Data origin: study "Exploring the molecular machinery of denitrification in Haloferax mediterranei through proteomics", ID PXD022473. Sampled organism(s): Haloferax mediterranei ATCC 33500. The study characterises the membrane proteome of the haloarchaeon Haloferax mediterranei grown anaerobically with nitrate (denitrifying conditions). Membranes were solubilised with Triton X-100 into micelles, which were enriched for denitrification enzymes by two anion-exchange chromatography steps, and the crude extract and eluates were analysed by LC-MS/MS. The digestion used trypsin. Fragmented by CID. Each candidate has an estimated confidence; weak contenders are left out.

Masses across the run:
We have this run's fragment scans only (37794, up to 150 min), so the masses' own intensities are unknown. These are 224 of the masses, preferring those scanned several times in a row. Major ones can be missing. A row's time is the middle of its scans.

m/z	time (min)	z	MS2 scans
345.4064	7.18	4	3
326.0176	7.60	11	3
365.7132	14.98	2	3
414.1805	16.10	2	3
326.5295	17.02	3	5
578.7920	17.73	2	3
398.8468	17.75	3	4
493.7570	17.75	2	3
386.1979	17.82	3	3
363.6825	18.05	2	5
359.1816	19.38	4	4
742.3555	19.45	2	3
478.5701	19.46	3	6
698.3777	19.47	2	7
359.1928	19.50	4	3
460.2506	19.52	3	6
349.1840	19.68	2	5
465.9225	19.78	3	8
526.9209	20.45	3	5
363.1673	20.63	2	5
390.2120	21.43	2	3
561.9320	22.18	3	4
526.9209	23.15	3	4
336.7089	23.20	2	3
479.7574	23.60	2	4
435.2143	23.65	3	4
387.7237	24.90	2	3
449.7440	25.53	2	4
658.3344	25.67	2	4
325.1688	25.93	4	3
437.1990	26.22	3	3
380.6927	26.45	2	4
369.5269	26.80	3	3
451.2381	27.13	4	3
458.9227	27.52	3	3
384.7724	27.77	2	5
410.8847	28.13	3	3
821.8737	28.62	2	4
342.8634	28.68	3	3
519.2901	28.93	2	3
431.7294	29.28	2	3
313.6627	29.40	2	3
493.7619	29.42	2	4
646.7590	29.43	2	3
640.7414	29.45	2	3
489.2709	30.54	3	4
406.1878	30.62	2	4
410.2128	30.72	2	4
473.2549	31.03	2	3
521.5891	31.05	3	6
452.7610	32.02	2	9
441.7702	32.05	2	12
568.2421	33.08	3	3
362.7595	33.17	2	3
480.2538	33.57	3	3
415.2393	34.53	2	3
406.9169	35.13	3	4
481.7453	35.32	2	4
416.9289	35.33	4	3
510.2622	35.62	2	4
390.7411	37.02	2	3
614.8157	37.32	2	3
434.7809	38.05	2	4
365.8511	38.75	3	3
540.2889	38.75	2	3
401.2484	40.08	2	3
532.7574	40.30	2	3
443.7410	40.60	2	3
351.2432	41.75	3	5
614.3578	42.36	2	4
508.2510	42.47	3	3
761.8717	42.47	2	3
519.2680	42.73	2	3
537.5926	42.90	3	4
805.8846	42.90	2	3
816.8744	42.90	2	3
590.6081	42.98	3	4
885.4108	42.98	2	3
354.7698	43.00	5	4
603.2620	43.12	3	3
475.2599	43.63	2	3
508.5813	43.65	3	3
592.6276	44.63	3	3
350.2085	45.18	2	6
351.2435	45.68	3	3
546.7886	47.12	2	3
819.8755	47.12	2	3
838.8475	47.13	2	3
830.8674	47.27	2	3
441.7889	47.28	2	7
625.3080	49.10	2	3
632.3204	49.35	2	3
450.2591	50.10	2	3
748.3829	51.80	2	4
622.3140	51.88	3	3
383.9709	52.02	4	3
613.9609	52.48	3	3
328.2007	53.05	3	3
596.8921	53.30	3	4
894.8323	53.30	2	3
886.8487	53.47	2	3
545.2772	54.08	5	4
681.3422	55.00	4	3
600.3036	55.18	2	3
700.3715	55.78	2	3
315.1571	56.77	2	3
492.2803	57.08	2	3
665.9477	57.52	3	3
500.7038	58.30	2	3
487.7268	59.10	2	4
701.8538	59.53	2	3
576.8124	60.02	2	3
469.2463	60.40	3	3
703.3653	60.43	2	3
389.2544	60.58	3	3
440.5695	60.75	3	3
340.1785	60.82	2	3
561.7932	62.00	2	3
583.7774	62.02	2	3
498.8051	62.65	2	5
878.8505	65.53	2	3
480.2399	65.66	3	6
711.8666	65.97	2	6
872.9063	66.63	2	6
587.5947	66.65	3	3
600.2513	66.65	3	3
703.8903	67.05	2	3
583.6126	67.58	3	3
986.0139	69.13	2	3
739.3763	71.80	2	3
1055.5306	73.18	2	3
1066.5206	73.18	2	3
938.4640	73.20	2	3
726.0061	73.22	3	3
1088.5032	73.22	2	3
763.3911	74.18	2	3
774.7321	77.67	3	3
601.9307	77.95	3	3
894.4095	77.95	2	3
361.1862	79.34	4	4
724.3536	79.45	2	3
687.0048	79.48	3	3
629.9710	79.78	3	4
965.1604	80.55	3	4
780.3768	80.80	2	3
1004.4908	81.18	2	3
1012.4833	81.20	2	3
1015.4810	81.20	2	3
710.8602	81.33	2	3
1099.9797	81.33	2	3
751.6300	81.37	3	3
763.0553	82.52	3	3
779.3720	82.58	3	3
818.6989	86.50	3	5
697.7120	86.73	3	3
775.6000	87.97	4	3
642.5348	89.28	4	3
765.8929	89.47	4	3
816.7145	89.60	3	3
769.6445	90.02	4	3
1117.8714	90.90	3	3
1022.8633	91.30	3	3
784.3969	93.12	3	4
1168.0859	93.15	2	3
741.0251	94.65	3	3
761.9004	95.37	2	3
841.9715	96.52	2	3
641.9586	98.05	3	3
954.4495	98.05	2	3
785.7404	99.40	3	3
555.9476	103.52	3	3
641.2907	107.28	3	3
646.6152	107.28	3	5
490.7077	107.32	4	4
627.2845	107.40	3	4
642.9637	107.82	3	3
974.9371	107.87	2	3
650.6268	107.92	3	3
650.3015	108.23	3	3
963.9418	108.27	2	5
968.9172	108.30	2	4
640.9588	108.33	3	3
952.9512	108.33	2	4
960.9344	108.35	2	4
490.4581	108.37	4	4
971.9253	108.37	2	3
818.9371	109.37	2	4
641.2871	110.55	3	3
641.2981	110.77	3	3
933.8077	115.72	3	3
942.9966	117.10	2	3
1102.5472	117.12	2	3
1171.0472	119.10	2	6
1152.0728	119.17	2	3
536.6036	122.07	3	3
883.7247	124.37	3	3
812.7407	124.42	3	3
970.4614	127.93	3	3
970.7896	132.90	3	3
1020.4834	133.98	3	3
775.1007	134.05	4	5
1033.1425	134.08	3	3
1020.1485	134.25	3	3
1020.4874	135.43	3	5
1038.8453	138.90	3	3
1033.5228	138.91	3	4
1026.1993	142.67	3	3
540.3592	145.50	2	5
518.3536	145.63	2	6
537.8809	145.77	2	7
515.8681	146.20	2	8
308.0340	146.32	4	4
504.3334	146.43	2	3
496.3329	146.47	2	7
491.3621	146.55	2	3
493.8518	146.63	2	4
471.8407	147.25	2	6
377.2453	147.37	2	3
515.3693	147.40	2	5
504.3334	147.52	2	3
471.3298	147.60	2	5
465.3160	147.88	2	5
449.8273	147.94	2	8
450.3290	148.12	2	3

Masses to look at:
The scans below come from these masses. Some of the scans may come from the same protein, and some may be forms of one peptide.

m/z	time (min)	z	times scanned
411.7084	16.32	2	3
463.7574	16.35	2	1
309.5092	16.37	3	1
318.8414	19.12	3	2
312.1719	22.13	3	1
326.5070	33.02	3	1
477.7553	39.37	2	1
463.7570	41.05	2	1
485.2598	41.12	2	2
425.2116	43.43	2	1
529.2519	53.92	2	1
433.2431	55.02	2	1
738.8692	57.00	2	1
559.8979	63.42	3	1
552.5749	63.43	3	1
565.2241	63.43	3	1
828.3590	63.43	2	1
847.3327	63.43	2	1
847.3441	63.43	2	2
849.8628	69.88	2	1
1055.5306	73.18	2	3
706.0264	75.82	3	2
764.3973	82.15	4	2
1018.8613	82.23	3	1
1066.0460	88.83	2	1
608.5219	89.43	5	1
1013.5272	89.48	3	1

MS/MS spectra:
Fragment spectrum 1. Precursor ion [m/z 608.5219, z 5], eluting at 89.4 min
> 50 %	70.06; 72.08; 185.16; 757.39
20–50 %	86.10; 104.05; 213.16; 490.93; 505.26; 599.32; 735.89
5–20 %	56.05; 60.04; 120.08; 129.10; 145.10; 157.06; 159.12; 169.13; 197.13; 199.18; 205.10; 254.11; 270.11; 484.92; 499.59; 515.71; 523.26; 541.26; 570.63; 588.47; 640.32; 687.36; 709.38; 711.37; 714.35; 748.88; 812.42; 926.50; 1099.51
Assigned peaks: -
Likeliest peptide: not identified

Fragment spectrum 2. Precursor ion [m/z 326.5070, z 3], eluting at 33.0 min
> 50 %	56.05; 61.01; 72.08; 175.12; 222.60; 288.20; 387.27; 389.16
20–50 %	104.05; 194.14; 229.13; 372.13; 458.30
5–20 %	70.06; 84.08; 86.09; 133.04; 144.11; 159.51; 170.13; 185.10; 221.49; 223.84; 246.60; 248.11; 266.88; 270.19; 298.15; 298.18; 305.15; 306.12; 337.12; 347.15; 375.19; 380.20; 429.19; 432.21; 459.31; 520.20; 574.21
Assigned peaks: 387.27 y3+, 72.08 immonium V, 288.20 y2+, 389.16 b3+, 175.12 y1+, 458.30 y4+, 372.13 b3-NH3+, 104.05 immonium M, 229.13 b2+, 194.14 y3++, 144.11 a1+, 574.21 b5-NH3+, 520.20 b4+, 375.19 y6++, 270.19 y2-H2O+, 133.04 immonium C(cam), 86.09 immonium L/I
Likeliest peptide: K[Carbamyl]GC[Carbamidomethyl]MAVIR
Estimated confidence: 75%
Not ruled out: [Carbamyl]-KGC[Carbamidomethyl]MAVIR (15%)
Source protein: Copper-containing nitrite reductase (aniA, I3R6L2)

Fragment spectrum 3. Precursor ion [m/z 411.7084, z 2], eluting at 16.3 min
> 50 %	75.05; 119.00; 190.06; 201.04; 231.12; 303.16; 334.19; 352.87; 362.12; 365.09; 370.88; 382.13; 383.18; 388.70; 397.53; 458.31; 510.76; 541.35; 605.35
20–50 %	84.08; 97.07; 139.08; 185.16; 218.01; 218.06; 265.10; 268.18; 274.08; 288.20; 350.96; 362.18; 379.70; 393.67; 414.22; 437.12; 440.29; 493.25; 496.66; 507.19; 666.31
Assigned peaks: 365.09 b3+, 458.31 y4+, 190.06 a2+, 605.35 y5+, 541.35 y5-CH4SO+, 288.20 y2+, 218.06 b2+
Likeliest peptide: GC[Carbamidomethyl]M[Oxidation]AVIR
Estimated confidence: 90%
Source protein: Copper-containing nitrite reductase (aniA, I3R6L2)

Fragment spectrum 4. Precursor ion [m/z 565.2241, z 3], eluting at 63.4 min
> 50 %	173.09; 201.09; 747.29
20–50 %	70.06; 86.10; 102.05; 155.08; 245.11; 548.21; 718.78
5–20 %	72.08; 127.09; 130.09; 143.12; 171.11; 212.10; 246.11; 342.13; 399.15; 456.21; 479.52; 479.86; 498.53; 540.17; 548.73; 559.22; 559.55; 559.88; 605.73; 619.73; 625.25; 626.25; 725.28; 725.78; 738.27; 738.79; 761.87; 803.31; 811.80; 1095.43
Assigned peaks: 173.09 a2+, 201.09 b2+, 70.06 immonium P, 102.05 immonium E, 245.11 y2+, 155.08 internal-GP, 86.10 immonium L/I, 559.55 parent-NH3+++, 127.09 internal-GP-CO, 1095.43 y9+, 456.21 y4+, 399.15 internal-GPED, 559.22 parent-H2O+++, 498.53 y13+++, 342.13 y3-NH3+, 479.52 y12+++
Likeliest peptide: AEGPEDPEIFDPNPE + a calcium ion in place of two protons (+37.947 Da) (site open)
Estimated confidence: 40%
Source protein: Copper-containing nitrite reductase (aniA, I3R6L2), if the peptide is right

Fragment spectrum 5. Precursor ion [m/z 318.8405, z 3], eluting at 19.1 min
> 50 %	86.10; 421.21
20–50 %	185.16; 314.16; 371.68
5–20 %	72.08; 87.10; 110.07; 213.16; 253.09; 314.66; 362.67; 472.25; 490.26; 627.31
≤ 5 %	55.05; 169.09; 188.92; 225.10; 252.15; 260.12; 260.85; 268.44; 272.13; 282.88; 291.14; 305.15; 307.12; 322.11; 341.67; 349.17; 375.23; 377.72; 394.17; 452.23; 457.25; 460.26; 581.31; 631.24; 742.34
Assigned peaks: 86.10 immonium L/I, 421.21 y7++, 371.68 y6++, 314.16 y5++, 185.16 a2+, 72.08 immonium V, 110.07 immonium H, 490.26 y4+, 213.16 b2+, 472.25 y4-H2O+, 362.67 y6-H2O++, 253.09 internal-DH, 627.31 y5+, 305.15 y5-H2O++, 225.10 internal-DH-CO, 375.23 y3+, 742.34 y6+
Likeliest peptide: LVDHS[Formyl]LSR
Estimated confidence: 60%
Not ruled out: LVDHSLS[Formyl]R (30%)
Source protein: Copper-containing nitrite reductase (aniA, I3R6L2)

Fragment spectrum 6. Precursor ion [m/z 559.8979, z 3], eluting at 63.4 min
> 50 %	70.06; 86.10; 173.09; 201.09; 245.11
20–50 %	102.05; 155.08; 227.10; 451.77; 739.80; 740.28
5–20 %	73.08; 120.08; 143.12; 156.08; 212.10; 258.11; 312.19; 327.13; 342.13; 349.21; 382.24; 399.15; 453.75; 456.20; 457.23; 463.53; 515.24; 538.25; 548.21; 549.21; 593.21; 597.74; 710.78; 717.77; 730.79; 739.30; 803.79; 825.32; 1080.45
Assigned peaks: 173.09 a2+, 201.09 b2+, 245.11 y2+, 86.10 immonium L/I, 70.06 immonium P, 227.10 y2-H2O+, 740.28 y6+, 102.05 immonium E, 155.08 internal-GP, 120.08 immonium F, 258.11 b3+, 212.10 internal-PN, 342.13 y3-NH3+, 825.32 b8+, 593.21 y5+, 456.20 y4+
Likeliest peptide: AEGPEDPEIFDPNPE and a sodium ion in place of a proton (+21.982 Da), position not fixed by the fragments
Estimated confidence: 90%
Source protein: Copper-containing nitrite reductase (aniA, I3R6L2)

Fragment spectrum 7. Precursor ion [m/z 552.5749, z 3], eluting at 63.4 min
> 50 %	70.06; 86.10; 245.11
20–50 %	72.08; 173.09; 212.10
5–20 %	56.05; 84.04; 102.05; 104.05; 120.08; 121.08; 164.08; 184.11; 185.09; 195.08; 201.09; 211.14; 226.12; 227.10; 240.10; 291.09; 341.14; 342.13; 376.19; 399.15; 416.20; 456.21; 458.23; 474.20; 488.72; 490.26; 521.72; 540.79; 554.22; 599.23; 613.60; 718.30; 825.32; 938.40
Compared with scan 6, the neutral mass is about 21.97 Da lighter. Shared peaks include that scan's b2+, b8+, y2+ and y4+. Shifted by that mass: scan 6's y6+ to 718.30.
Assigned peaks: 245.11 y2+, 70.06 immonium P, 86.10 immonium L/I, 173.09 a2+, 212.10 internal-PN, 825.32 b8+, 599.23 b6+, 184.11 internal-PN-CO, 201.09 b2+, 474.20 internal-FDPN, 84.04 immonium E-H2O, 120.08 immonium F, 399.15 internal-GPED, 227.10 y2-H2O+, 456.21 y4+, 718.30 y6+, 102.05 immonium E, 938.40 b9+, 240.10 b3-H2O+, 342.13 y3-NH3+
Likeliest peptide: AEGPEDPEIFDPNPE
Estimated confidence: 90%
Source protein: Copper-containing nitrite reductase (aniA, I3R6L2)

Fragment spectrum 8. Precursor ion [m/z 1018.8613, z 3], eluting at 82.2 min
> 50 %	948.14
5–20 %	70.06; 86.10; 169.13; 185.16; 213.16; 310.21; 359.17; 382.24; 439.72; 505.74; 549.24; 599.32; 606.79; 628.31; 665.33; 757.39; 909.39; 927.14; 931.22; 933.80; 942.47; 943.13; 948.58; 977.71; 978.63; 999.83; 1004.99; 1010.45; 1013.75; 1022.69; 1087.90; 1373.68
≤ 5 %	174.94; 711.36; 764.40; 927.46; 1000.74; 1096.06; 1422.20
Assigned peaks: -
Likeliest peptide: unassigned

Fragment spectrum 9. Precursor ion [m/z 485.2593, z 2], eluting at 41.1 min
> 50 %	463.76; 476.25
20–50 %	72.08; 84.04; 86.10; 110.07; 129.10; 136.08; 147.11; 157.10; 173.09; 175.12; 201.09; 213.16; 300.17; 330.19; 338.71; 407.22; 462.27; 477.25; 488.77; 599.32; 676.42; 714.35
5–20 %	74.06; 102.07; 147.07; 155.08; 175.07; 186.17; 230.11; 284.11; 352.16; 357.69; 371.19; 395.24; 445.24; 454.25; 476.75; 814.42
Assigned peaks: 476.25 parent-H2O++, 714.35 y6+, 110.07 immonium H, 157.10 b1+, 462.27 y4+, 86.10 immonium L/I, 407.22 y7++, 175.12 y1+, 129.10 a1+, 599.32 y5+, 72.08 immonium V, 476.75 parent-NH3++, 371.19 b3+, 357.69 y6++, 352.16 internal-VDH, 445.24 y4-NH3+
Likeliest peptide: [Carbamyl]-LVDHSLSR
Estimated confidence: 90%
Source protein: Copper-containing nitrite reductase (aniA, I3R6L2)

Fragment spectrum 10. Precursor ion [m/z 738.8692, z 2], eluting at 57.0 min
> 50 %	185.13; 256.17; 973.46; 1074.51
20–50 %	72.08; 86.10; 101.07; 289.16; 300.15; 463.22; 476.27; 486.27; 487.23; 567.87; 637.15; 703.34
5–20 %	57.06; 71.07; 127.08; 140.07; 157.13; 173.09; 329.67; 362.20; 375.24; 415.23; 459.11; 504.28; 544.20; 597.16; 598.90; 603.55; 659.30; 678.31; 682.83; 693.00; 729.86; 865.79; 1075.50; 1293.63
Assigned peaks: 256.17 b3+, 973.46 y8+, 185.13 b2+, 1074.51 y9+, 487.23 y8++, 86.10 immonium L/I, 486.27 b5-H2O+, 101.07 immonium Q, 504.28 b5+, 729.86 parent-H2O++
Likeliest peptide: LAAFTPDEELSQR
Estimated confidence: 90%
Source protein: NAD(P)-dependent oxidoreductase (galE10, I3RAA0)

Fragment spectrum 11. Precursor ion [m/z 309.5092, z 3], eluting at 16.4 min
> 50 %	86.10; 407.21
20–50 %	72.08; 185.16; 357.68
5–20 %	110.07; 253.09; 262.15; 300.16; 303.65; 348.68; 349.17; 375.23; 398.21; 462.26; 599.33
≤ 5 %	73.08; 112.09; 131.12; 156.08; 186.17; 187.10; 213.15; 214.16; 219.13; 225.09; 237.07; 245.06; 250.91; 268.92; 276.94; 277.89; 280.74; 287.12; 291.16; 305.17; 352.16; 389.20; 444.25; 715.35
Compared with scan 9, the neutral mass is about 43.00 Da lighter. Shared peaks include that scan's y4+, y5+, y6++ and y7++.
Assigned peaks: 86.10 immonium L/I, 407.21 y7++, 357.68 y6++, 185.16 a2+, 72.08 immonium V, 462.26 y4+, 398.21 y7-H2O++, 110.07 immonium H, 300.16 y5++, 253.09 internal-DH, 348.68 y6-H2O++, 599.33 y5+, 262.15 y2+, 349.17 y6-NH3++, 375.23 y3+, 291.16 y5-H2O++, 112.09 immonium R-NH3, 73.08 immonium V M+1, 444.25 y4-H2O+, 186.17 a2+ M+1
Likeliest peptide: LVDHSLSR
Estimated confidence: 99%
Source protein: Copper-containing nitrite reductase (aniA, I3R6L2)

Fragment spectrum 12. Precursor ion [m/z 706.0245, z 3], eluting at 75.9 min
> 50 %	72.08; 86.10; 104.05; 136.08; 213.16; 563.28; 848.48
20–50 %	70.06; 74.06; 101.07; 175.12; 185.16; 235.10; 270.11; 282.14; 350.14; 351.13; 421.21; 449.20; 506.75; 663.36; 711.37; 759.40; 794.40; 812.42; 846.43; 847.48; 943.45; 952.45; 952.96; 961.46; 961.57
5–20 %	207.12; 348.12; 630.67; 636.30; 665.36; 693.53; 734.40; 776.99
Assigned peaks: 104.05 immonium M, 563.28 y5+, 86.10 immonium L/I, 72.08 immonium V, 213.16 b2+, 449.20 y4-NH3+, 952.96 y19++ M+1, 185.16 a2+, 70.06 immonium P, 74.06 y1++, 759.40 y7+, 282.14 y5++, 961.46 y9+, 846.43 y8+, 943.45 y9-H2O+, 952.45 y19++
Likeliest peptide: LVPPGSTTVATMS[Formyl]SPVPGDFK
Estimated confidence: 40%
Source protein: Copper-containing nitrite reductase (aniA, I3R6L2), if the peptide is right

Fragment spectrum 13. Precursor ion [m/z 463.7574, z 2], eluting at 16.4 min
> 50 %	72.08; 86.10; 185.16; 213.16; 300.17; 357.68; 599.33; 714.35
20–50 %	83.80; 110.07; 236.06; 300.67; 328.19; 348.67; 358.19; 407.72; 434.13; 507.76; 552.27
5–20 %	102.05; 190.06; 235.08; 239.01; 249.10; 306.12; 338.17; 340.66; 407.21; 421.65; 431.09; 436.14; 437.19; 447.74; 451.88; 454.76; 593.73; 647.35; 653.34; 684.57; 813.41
The same neutral mass as scan 11, at another charge and at about the same time. Shared peaks include that scan's y5+, y5++, y6++ and y7++.
Assigned peaks: 185.16 a2+, 357.68 y6++, 714.35 y6+, 599.33 y5+, 86.10 immonium L/I, 72.08 immonium V, 213.16 b2+, 300.17 y5++, 348.67 y6-H2O++, 328.19 b3+, 110.07 immonium H, 552.27 b5+, 813.41 y7+, 407.21 y7++, 454.76 parent-H2O++, 647.35 b6-H2O+
Likeliest peptide: LVDHSLSR
Estimated confidence: 85%
Source protein: Copper-containing nitrite reductase (aniA, I3R6L2)

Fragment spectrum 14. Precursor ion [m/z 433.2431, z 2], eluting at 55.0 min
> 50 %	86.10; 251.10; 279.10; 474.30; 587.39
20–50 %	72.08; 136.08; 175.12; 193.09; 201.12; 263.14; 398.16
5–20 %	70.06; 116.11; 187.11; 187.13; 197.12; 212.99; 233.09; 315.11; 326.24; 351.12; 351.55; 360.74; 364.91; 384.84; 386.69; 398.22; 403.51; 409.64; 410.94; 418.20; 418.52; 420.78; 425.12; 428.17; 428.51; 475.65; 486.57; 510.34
Assigned peaks: 279.10 b2+, 251.10 a2+, 587.39 y5+, 474.30 y4+, 86.10 immonium L/I, 136.08 immonium Y, 175.12 y1+, 201.12 internal-IS, 72.08 immonium V
Likeliest peptide: DYISVLR
Estimated confidence: 95%
Source protein: NAD(P)-dependent oxidoreductase (galE10, I3RAA0)

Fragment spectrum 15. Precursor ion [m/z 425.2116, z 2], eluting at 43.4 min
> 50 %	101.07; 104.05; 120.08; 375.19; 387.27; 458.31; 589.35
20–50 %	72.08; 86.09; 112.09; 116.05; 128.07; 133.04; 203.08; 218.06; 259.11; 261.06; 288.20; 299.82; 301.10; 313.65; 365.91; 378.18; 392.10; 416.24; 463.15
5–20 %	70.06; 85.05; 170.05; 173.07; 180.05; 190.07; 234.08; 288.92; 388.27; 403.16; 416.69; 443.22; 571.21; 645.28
Relative to scan 3, this peptide measures about 27.01 Da heavier. The peaks in common include that scan's y2+ and y4+. Moved by the same mass: that scan's b3+ to 392.10.
Assigned peaks: 589.35 y5+, 458.31 y4+, 387.27 y3+, 375.19 y6++, 104.05 immonium M, 133.04 immonium C(cam), 261.06 b2+, 288.20 y2+, 392.10 b3+, 463.15 b4+, 112.09 immonium R-NH3, 86.09 immonium L/I, 203.08 internal-MA, 416.69 parent-NH3++
Likeliest peptide: [Carbamyl]-GC[Carbamidomethyl]MAVIR
Estimated confidence: 90%
Source protein: Copper-containing nitrite reductase (aniA, I3R6L2)

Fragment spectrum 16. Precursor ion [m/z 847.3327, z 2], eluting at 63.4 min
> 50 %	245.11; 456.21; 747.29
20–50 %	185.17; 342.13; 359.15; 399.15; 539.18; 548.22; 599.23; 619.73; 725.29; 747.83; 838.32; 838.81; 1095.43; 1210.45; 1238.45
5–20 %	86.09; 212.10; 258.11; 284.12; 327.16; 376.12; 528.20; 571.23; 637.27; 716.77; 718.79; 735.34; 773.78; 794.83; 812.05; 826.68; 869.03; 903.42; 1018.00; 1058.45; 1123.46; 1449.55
Assigned peaks: 245.11 y2+, 456.21 y4+, 1238.45 b11+, 1095.43 y9+, 599.23 b6+, 838.81 parent-NH3++, 399.15 internal-GPED, 1210.45 y10+, 838.32 parent-H2O++, 359.15 y3+, 342.13 y3-NH3+, 86.09 immonium L/I, 212.10 internal-PN, 258.11 b3+, 1449.55 b13+
Likeliest peptide: AEGPEDPEIFDPNPE + a calcium ion in place of two protons (+37.947 Da) (site open)
Estimated confidence: 40%
Source protein: Copper-containing nitrite reductase (aniA, I3R6L2), if the peptide is right

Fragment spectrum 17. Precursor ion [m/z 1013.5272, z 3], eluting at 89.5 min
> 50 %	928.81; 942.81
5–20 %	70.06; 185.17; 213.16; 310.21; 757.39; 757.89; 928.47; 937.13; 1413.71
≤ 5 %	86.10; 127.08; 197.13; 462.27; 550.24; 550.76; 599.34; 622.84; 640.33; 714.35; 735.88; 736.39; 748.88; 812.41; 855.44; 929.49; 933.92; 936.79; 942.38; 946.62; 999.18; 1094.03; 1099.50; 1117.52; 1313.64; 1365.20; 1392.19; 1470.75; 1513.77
Assigned peaks: 942.81 y27+++, 70.06 immonium P, 213.16 b2+, 185.17 a2+, 757.89 y13++ M+1, 757.39 y13++, 310.21 b3+, 1413.71 y27++, 1365.20 y26++, 714.35 y6+, 86.10 immonium L/I, 855.44 y15++, 622.84 y10++, 748.88 y13-NH3++, 1513.77 y13+, 462.27 y4+, 1094.03 y20++
Likeliest peptide: LVPPGSTTVATMSSPVPGDFK[Carbamyl]LVDHSLSR
Estimated confidence: 30%
Source protein: Copper-containing nitrite reductase (aniA, I3R6L2), if the peptide is right

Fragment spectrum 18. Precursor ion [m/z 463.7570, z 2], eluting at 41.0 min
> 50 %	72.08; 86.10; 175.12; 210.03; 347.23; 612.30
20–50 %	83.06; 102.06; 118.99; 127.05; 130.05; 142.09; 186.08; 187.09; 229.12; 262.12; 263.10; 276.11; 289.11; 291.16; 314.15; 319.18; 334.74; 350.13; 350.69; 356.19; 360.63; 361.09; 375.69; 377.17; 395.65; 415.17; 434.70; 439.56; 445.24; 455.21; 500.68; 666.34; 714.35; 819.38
Assigned peaks: 72.08 immonium V, 175.12 y1+, 86.10 immonium L/I, 445.24 y4-NH3+, 291.16 y5-H2O++, 714.35 y6+
Likeliest peptide: LVDHSLSR
Estimated confidence: 85%
Source protein: Copper-containing nitrite reductase (aniA, I3R6L2)

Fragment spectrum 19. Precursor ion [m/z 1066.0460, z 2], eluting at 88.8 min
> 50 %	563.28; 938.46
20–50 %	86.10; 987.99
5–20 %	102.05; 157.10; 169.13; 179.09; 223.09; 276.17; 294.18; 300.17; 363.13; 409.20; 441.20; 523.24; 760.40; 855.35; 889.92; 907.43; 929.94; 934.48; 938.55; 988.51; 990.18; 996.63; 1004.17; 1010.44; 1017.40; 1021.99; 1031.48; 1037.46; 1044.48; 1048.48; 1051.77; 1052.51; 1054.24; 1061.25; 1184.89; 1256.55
Assigned peaks: 938.46 y19++, 563.28 y5+, 987.99 y20++, 86.10 immonium L/I, 889.92 y18++, 157.10 b1+, 276.17 y2-H2O+, 929.94 y19-NH3++, 409.20 y3+, 294.18 y2+
Likeliest peptide: [Carbamyl]-LVPPGSTTVATMSSPVPGDFK
Estimated confidence: 40%
Source protein: Copper-containing nitrite reductase (aniA, I3R6L2), if the peptide is right

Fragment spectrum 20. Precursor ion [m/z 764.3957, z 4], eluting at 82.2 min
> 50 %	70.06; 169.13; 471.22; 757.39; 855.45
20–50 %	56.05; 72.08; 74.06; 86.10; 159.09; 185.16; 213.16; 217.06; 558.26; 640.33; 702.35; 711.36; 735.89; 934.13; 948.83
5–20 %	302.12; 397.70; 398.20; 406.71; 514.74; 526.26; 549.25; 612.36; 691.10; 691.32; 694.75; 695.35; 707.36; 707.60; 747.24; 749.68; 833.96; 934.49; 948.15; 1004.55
Assigned peaks: -
Likeliest peptide: not identified

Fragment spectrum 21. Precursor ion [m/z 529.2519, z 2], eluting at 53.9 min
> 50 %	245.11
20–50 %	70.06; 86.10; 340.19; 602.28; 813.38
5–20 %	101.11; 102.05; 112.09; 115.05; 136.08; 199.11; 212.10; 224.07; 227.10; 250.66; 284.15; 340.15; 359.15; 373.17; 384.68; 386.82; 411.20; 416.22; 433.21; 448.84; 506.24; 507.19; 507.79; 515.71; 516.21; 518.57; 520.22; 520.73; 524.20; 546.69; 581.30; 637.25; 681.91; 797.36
Relative to scan 7, the neutral mass is about 598.21 Da lighter. Recurring here: scan 7's y2+. Shifted by that mass: scan 7's b8+ to 227.10 (b2+ here), b9+ to 340.19 (b3+ here).
Assigned peaks: 245.11 y2+, 70.06 immonium P, 813.38 b7+, 602.28 b5+, 340.19 b3+, 86.10 immonium L/I, 102.05 immonium E, 227.10 b2+, 520.73 parent-NH3++, 199.11 a2+, 359.15 y3+
Likeliest peptide: PEIFDPNPE
Estimated confidence: 90%
Source protein: Copper-containing nitrite reductase (aniA, I3R6L2)

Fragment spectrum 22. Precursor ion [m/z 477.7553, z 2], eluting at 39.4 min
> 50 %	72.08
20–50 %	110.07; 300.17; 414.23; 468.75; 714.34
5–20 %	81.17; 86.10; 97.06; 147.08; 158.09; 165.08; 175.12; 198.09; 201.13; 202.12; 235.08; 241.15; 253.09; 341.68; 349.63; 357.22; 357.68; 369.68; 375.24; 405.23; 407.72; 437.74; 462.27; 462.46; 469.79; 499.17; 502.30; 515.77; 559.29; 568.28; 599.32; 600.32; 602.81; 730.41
Against scan 11, this peptide measures about 27.99 Da heavier. Recurring here: that scan's y3+, y4+, y5+, y5++ and y6++.
Assigned peaks: 72.08 immonium V, 110.07 immonium H, 300.17 y5++, 468.75 parent-H2O++, 714.34 y6+, 86.10 immonium L/I, 599.32 y5+, 375.24 y3+, 462.27 y4+, 357.22 y3-H2O+, 158.09 y1-NH3+, 357.68 y6++, 241.15 b2+, 175.12 y1+
Likeliest peptide: [Formyl]-LVDHSLSR
Estimated confidence: 85%
Source protein: Copper-containing nitrite reductase (aniA, I3R6L2)

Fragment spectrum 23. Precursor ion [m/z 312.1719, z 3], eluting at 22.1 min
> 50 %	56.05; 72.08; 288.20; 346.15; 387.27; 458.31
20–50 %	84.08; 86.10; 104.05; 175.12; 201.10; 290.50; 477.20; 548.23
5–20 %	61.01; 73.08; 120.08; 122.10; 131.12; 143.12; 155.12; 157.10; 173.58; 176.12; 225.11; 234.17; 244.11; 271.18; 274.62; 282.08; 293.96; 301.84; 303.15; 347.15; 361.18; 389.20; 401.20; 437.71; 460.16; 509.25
Compared with scan 15, the neutral mass is about 85.09 Da heavier. Shared peaks include that scan's y2+, y3+ and y4+. Shifted by that mass: that scan's b2+ to 346.15 (b3+ here), b3+ to 477.20 (b4+ here), b4+ to 548.23 (b5+ here).
Assigned peaks: 72.08 immonium V, 387.27 y3+, 288.20 y2+, 346.15 b3+, 458.31 y4+, 86.10 immonium L/I, 175.12 y1+, 548.23 b5+, 477.20 b4+, 84.08 immonium K-NH3, 104.05 immonium M, 274.62 b5++, 173.58 b3++, 176.12 y1+ M+1, 271.18 y2-NH3+, 73.08 immonium V M+1
Likeliest peptide: KGC[Carbamidomethyl]MAVIR
Estimated confidence: 99%
Source protein: Copper-containing nitrite reductase (aniA, I3R6L2)

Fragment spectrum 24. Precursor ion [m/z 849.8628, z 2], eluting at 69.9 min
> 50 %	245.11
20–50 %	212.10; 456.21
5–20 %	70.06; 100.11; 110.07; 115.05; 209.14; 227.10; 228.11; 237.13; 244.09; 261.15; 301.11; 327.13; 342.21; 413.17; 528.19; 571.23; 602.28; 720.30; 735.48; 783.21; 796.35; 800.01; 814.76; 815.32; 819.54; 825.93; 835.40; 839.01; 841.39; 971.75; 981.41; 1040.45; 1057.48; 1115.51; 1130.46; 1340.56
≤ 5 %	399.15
Against scan 7, this peptide measures about 43.01 Da heavier. Shared peaks include that scan's y2+ and y4+. Shifted by that mass: that scan's b2+ to 244.09, b9+ to 981.41.
Assigned peaks: 245.11 y2+, 456.21 y4+, 212.10 internal-PN, 301.11 b3+, 70.06 immonium P, 115.05 b1+, 1057.48 y9+, 571.23 y5+, 244.09 b2+, 981.41 b9+, 327.13 internal-DPN, 227.10 y2-H2O+, 1340.56 b12+, 1040.45 y9-NH3+, 413.17 internal-EGPE, 399.15 internal-GPED
Likeliest peptide: [Carbamyl]-AEGPEDPEIFDPNPE
Estimated confidence: 90%
Source protein: Copper-containing nitrite reductase (aniA, I3R6L2)

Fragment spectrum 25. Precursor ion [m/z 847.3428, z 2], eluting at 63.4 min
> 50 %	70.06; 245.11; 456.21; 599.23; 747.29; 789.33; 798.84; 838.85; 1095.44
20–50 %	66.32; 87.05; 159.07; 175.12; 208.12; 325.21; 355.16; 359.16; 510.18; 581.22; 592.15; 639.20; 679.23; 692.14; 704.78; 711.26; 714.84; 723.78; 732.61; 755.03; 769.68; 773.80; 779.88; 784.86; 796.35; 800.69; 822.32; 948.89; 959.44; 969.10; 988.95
Assigned peaks: 70.06 immonium P, 1095.44 y9+, 245.11 y2+, 599.23 b6+, 456.21 y4+, 87.05 immonium N, 581.22 b6-H2O+, 355.16 b4+, 359.16 y3+
Likeliest peptide: AEGPEDPEIFDPNPE with a potassium ion in place of a proton (+37.956 Da) (unlocalised)
Estimated confidence: 40%
Source protein: Copper-containing nitrite reductase (aniA, I3R6L2), if the peptide is right

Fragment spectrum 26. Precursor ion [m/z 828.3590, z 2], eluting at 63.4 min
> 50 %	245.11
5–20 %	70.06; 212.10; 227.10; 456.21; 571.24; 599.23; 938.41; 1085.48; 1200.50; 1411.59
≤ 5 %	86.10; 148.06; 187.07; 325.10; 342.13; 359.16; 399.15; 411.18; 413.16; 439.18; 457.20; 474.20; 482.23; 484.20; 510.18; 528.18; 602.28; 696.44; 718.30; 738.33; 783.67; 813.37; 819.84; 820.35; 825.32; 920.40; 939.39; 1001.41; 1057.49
The same neutral mass as scan 7, at another charge and at about the same time. The peaks in common include scan 7's b6+, b8+, b9+, y2+, y4+ and y6+.
Assigned peaks: 245.11 y2+, 456.21 y4+, 599.23 b6+, 70.06 immonium P, 571.24 y5+, 1411.59 b13+, 212.10 internal-PN, 938.41 b9+, 1200.50 b11+, 1085.48 b10+, 227.10 y2-H2O+, 342.13 y3-NH3+, 718.30 y6+, 602.28 internal-PEIFD, 1057.49 y9+, 359.16 y3+, 484.20 b5+, 825.32 b8+, 819.84 parent-NH3++, 813.37 y7-H2O+, 148.06 y1+, 439.18 y4-NH3+, 474.20 internal-FDPN, 399.15 internal-GPED, 920.40 b9-H2O+, 187.07 internal-EG, 86.10 immonium L/I, 413.16 internal-EGPE
Likeliest peptide: AEGPEDPEIFDPNPE
Estimated confidence: 99%
Source protein: Copper-containing nitrite reductase (aniA, I3R6L2)

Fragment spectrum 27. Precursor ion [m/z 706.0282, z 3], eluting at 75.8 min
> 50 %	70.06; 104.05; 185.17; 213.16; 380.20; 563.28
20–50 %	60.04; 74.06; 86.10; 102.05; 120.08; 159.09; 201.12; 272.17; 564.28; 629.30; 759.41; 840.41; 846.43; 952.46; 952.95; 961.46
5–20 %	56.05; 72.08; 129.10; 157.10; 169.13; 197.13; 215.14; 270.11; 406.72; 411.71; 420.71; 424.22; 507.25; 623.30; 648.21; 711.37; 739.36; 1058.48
Assigned peaks: 70.06 immonium P, 563.28 y5+, 104.05 immonium M, 213.16 b2+, 185.17 a2+, 380.20 y7++, 86.10 immonium L/I, 759.41 y7+, 952.46 y19++, 120.08 immonium F, 961.46 y9+, 846.43 y8+, 201.12 internal-TV, 270.11 internal-PGD, 72.08 immonium V, 129.10 y1-H2O+, 197.13 internal-VP
Likeliest peptide: LVPPGSTTVATMS[Formyl]SPVPGDFK
Estimated confidence: 35%
Source protein: Copper-containing nitrite reductase (aniA, I3R6L2), if the peptide is right

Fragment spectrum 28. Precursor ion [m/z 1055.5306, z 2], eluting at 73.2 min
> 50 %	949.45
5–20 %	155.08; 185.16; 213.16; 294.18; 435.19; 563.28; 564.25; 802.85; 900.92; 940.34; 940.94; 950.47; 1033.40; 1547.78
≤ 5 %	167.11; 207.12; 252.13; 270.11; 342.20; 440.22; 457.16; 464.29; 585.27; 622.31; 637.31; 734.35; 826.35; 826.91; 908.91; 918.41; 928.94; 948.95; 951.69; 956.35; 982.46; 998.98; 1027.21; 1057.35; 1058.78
Assigned peaks: -
Likeliest peptide: no reliable match

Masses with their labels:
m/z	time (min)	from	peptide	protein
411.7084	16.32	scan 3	GC[Carbamidomethyl]M[Oxidation]AVIR	aniA
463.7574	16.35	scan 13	LVDHSLSR	aniA
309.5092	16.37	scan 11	LVDHSLSR	aniA
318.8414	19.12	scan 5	LVDHS[Formyl]LSR (site uncertain)	aniA
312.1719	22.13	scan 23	KGC[Carbamidomethyl]MAVIR	aniA
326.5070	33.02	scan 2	K[Carbamyl]GC[Carbamidomethyl]MAVIR (site uncertain)	aniA
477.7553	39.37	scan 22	[Formyl]-LVDHSLSR	aniA
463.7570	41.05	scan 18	LVDHSLSR	aniA
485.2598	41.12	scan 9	[Carbamyl]-LVDHSLSR	aniA
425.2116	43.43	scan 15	[Carbamyl]-GC[Carbamidomethyl]MAVIR	aniA
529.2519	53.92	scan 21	PEIFDPNPE	aniA
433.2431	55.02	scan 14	DYISVLR	galE10
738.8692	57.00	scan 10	LAAFTPDEELSQR	galE10
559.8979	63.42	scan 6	AEGPEDPEIFDPNPE with a sodium ion in place of a proton (+21.982 Da); the site is not settled	aniA
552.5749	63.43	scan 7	AEGPEDPEIFDPNPE	aniA
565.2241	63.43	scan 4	AEGPEDPEIFDPNPE plus a calcium ion in place of two protons (+37.947 Da), site not determined (only a guess)	aniA, if the peptide is right
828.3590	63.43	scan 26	AEGPEDPEIFDPNPE	aniA
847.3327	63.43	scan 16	AEGPEDPEIFDPNPE with a calcium ion in place of two protons (+37.947 Da) (unlocalised) (only a guess)	aniA, if the peptide is right
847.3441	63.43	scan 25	AEGPEDPEIFDPNPE with a potassium ion in place of a proton (+37.956 Da) (unlocalised) (only a guess)	aniA, if the peptide is right
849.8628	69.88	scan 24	[Carbamyl]-AEGPEDPEIFDPNPE	aniA
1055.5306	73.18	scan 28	unknown	-
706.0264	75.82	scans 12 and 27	LVPPGSTTVATMS[Formyl]SPVPGDFK (only a guess)	aniA, if the peptide is right
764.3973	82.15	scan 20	unknown	-
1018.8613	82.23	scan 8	unknown	-
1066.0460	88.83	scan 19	[Carbamyl]-LVPPGSTTVATMSSPVPGDFK (only a guess)	aniA, if the peptide is right
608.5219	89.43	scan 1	unknown	-
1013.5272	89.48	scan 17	LVPPGSTTVATMSSPVPGDFK[Carbamyl]LVDHSLSR (only a guess)	aniA, if the peptide is right

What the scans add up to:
- Scans 2, 3, 5, 6, 7, 9, 11, 13, 15, 18, 21, 22, 23, 24 and 26: 5 peptides of Copper-containing nitrite reductase (aniA, I3R6L2). These scans cover residues 326-333 and 337-359 of its 359 residues. Scans 4, 12, 16, 17, 19, 25 and 27 may belong here too.
- Scans 10 and 14: 2 peptides of NAD(P)-dependent oxidoreductase (galE10, I3RAA0). These scans cover residues 234-246 and 310-316 of its 324 residues.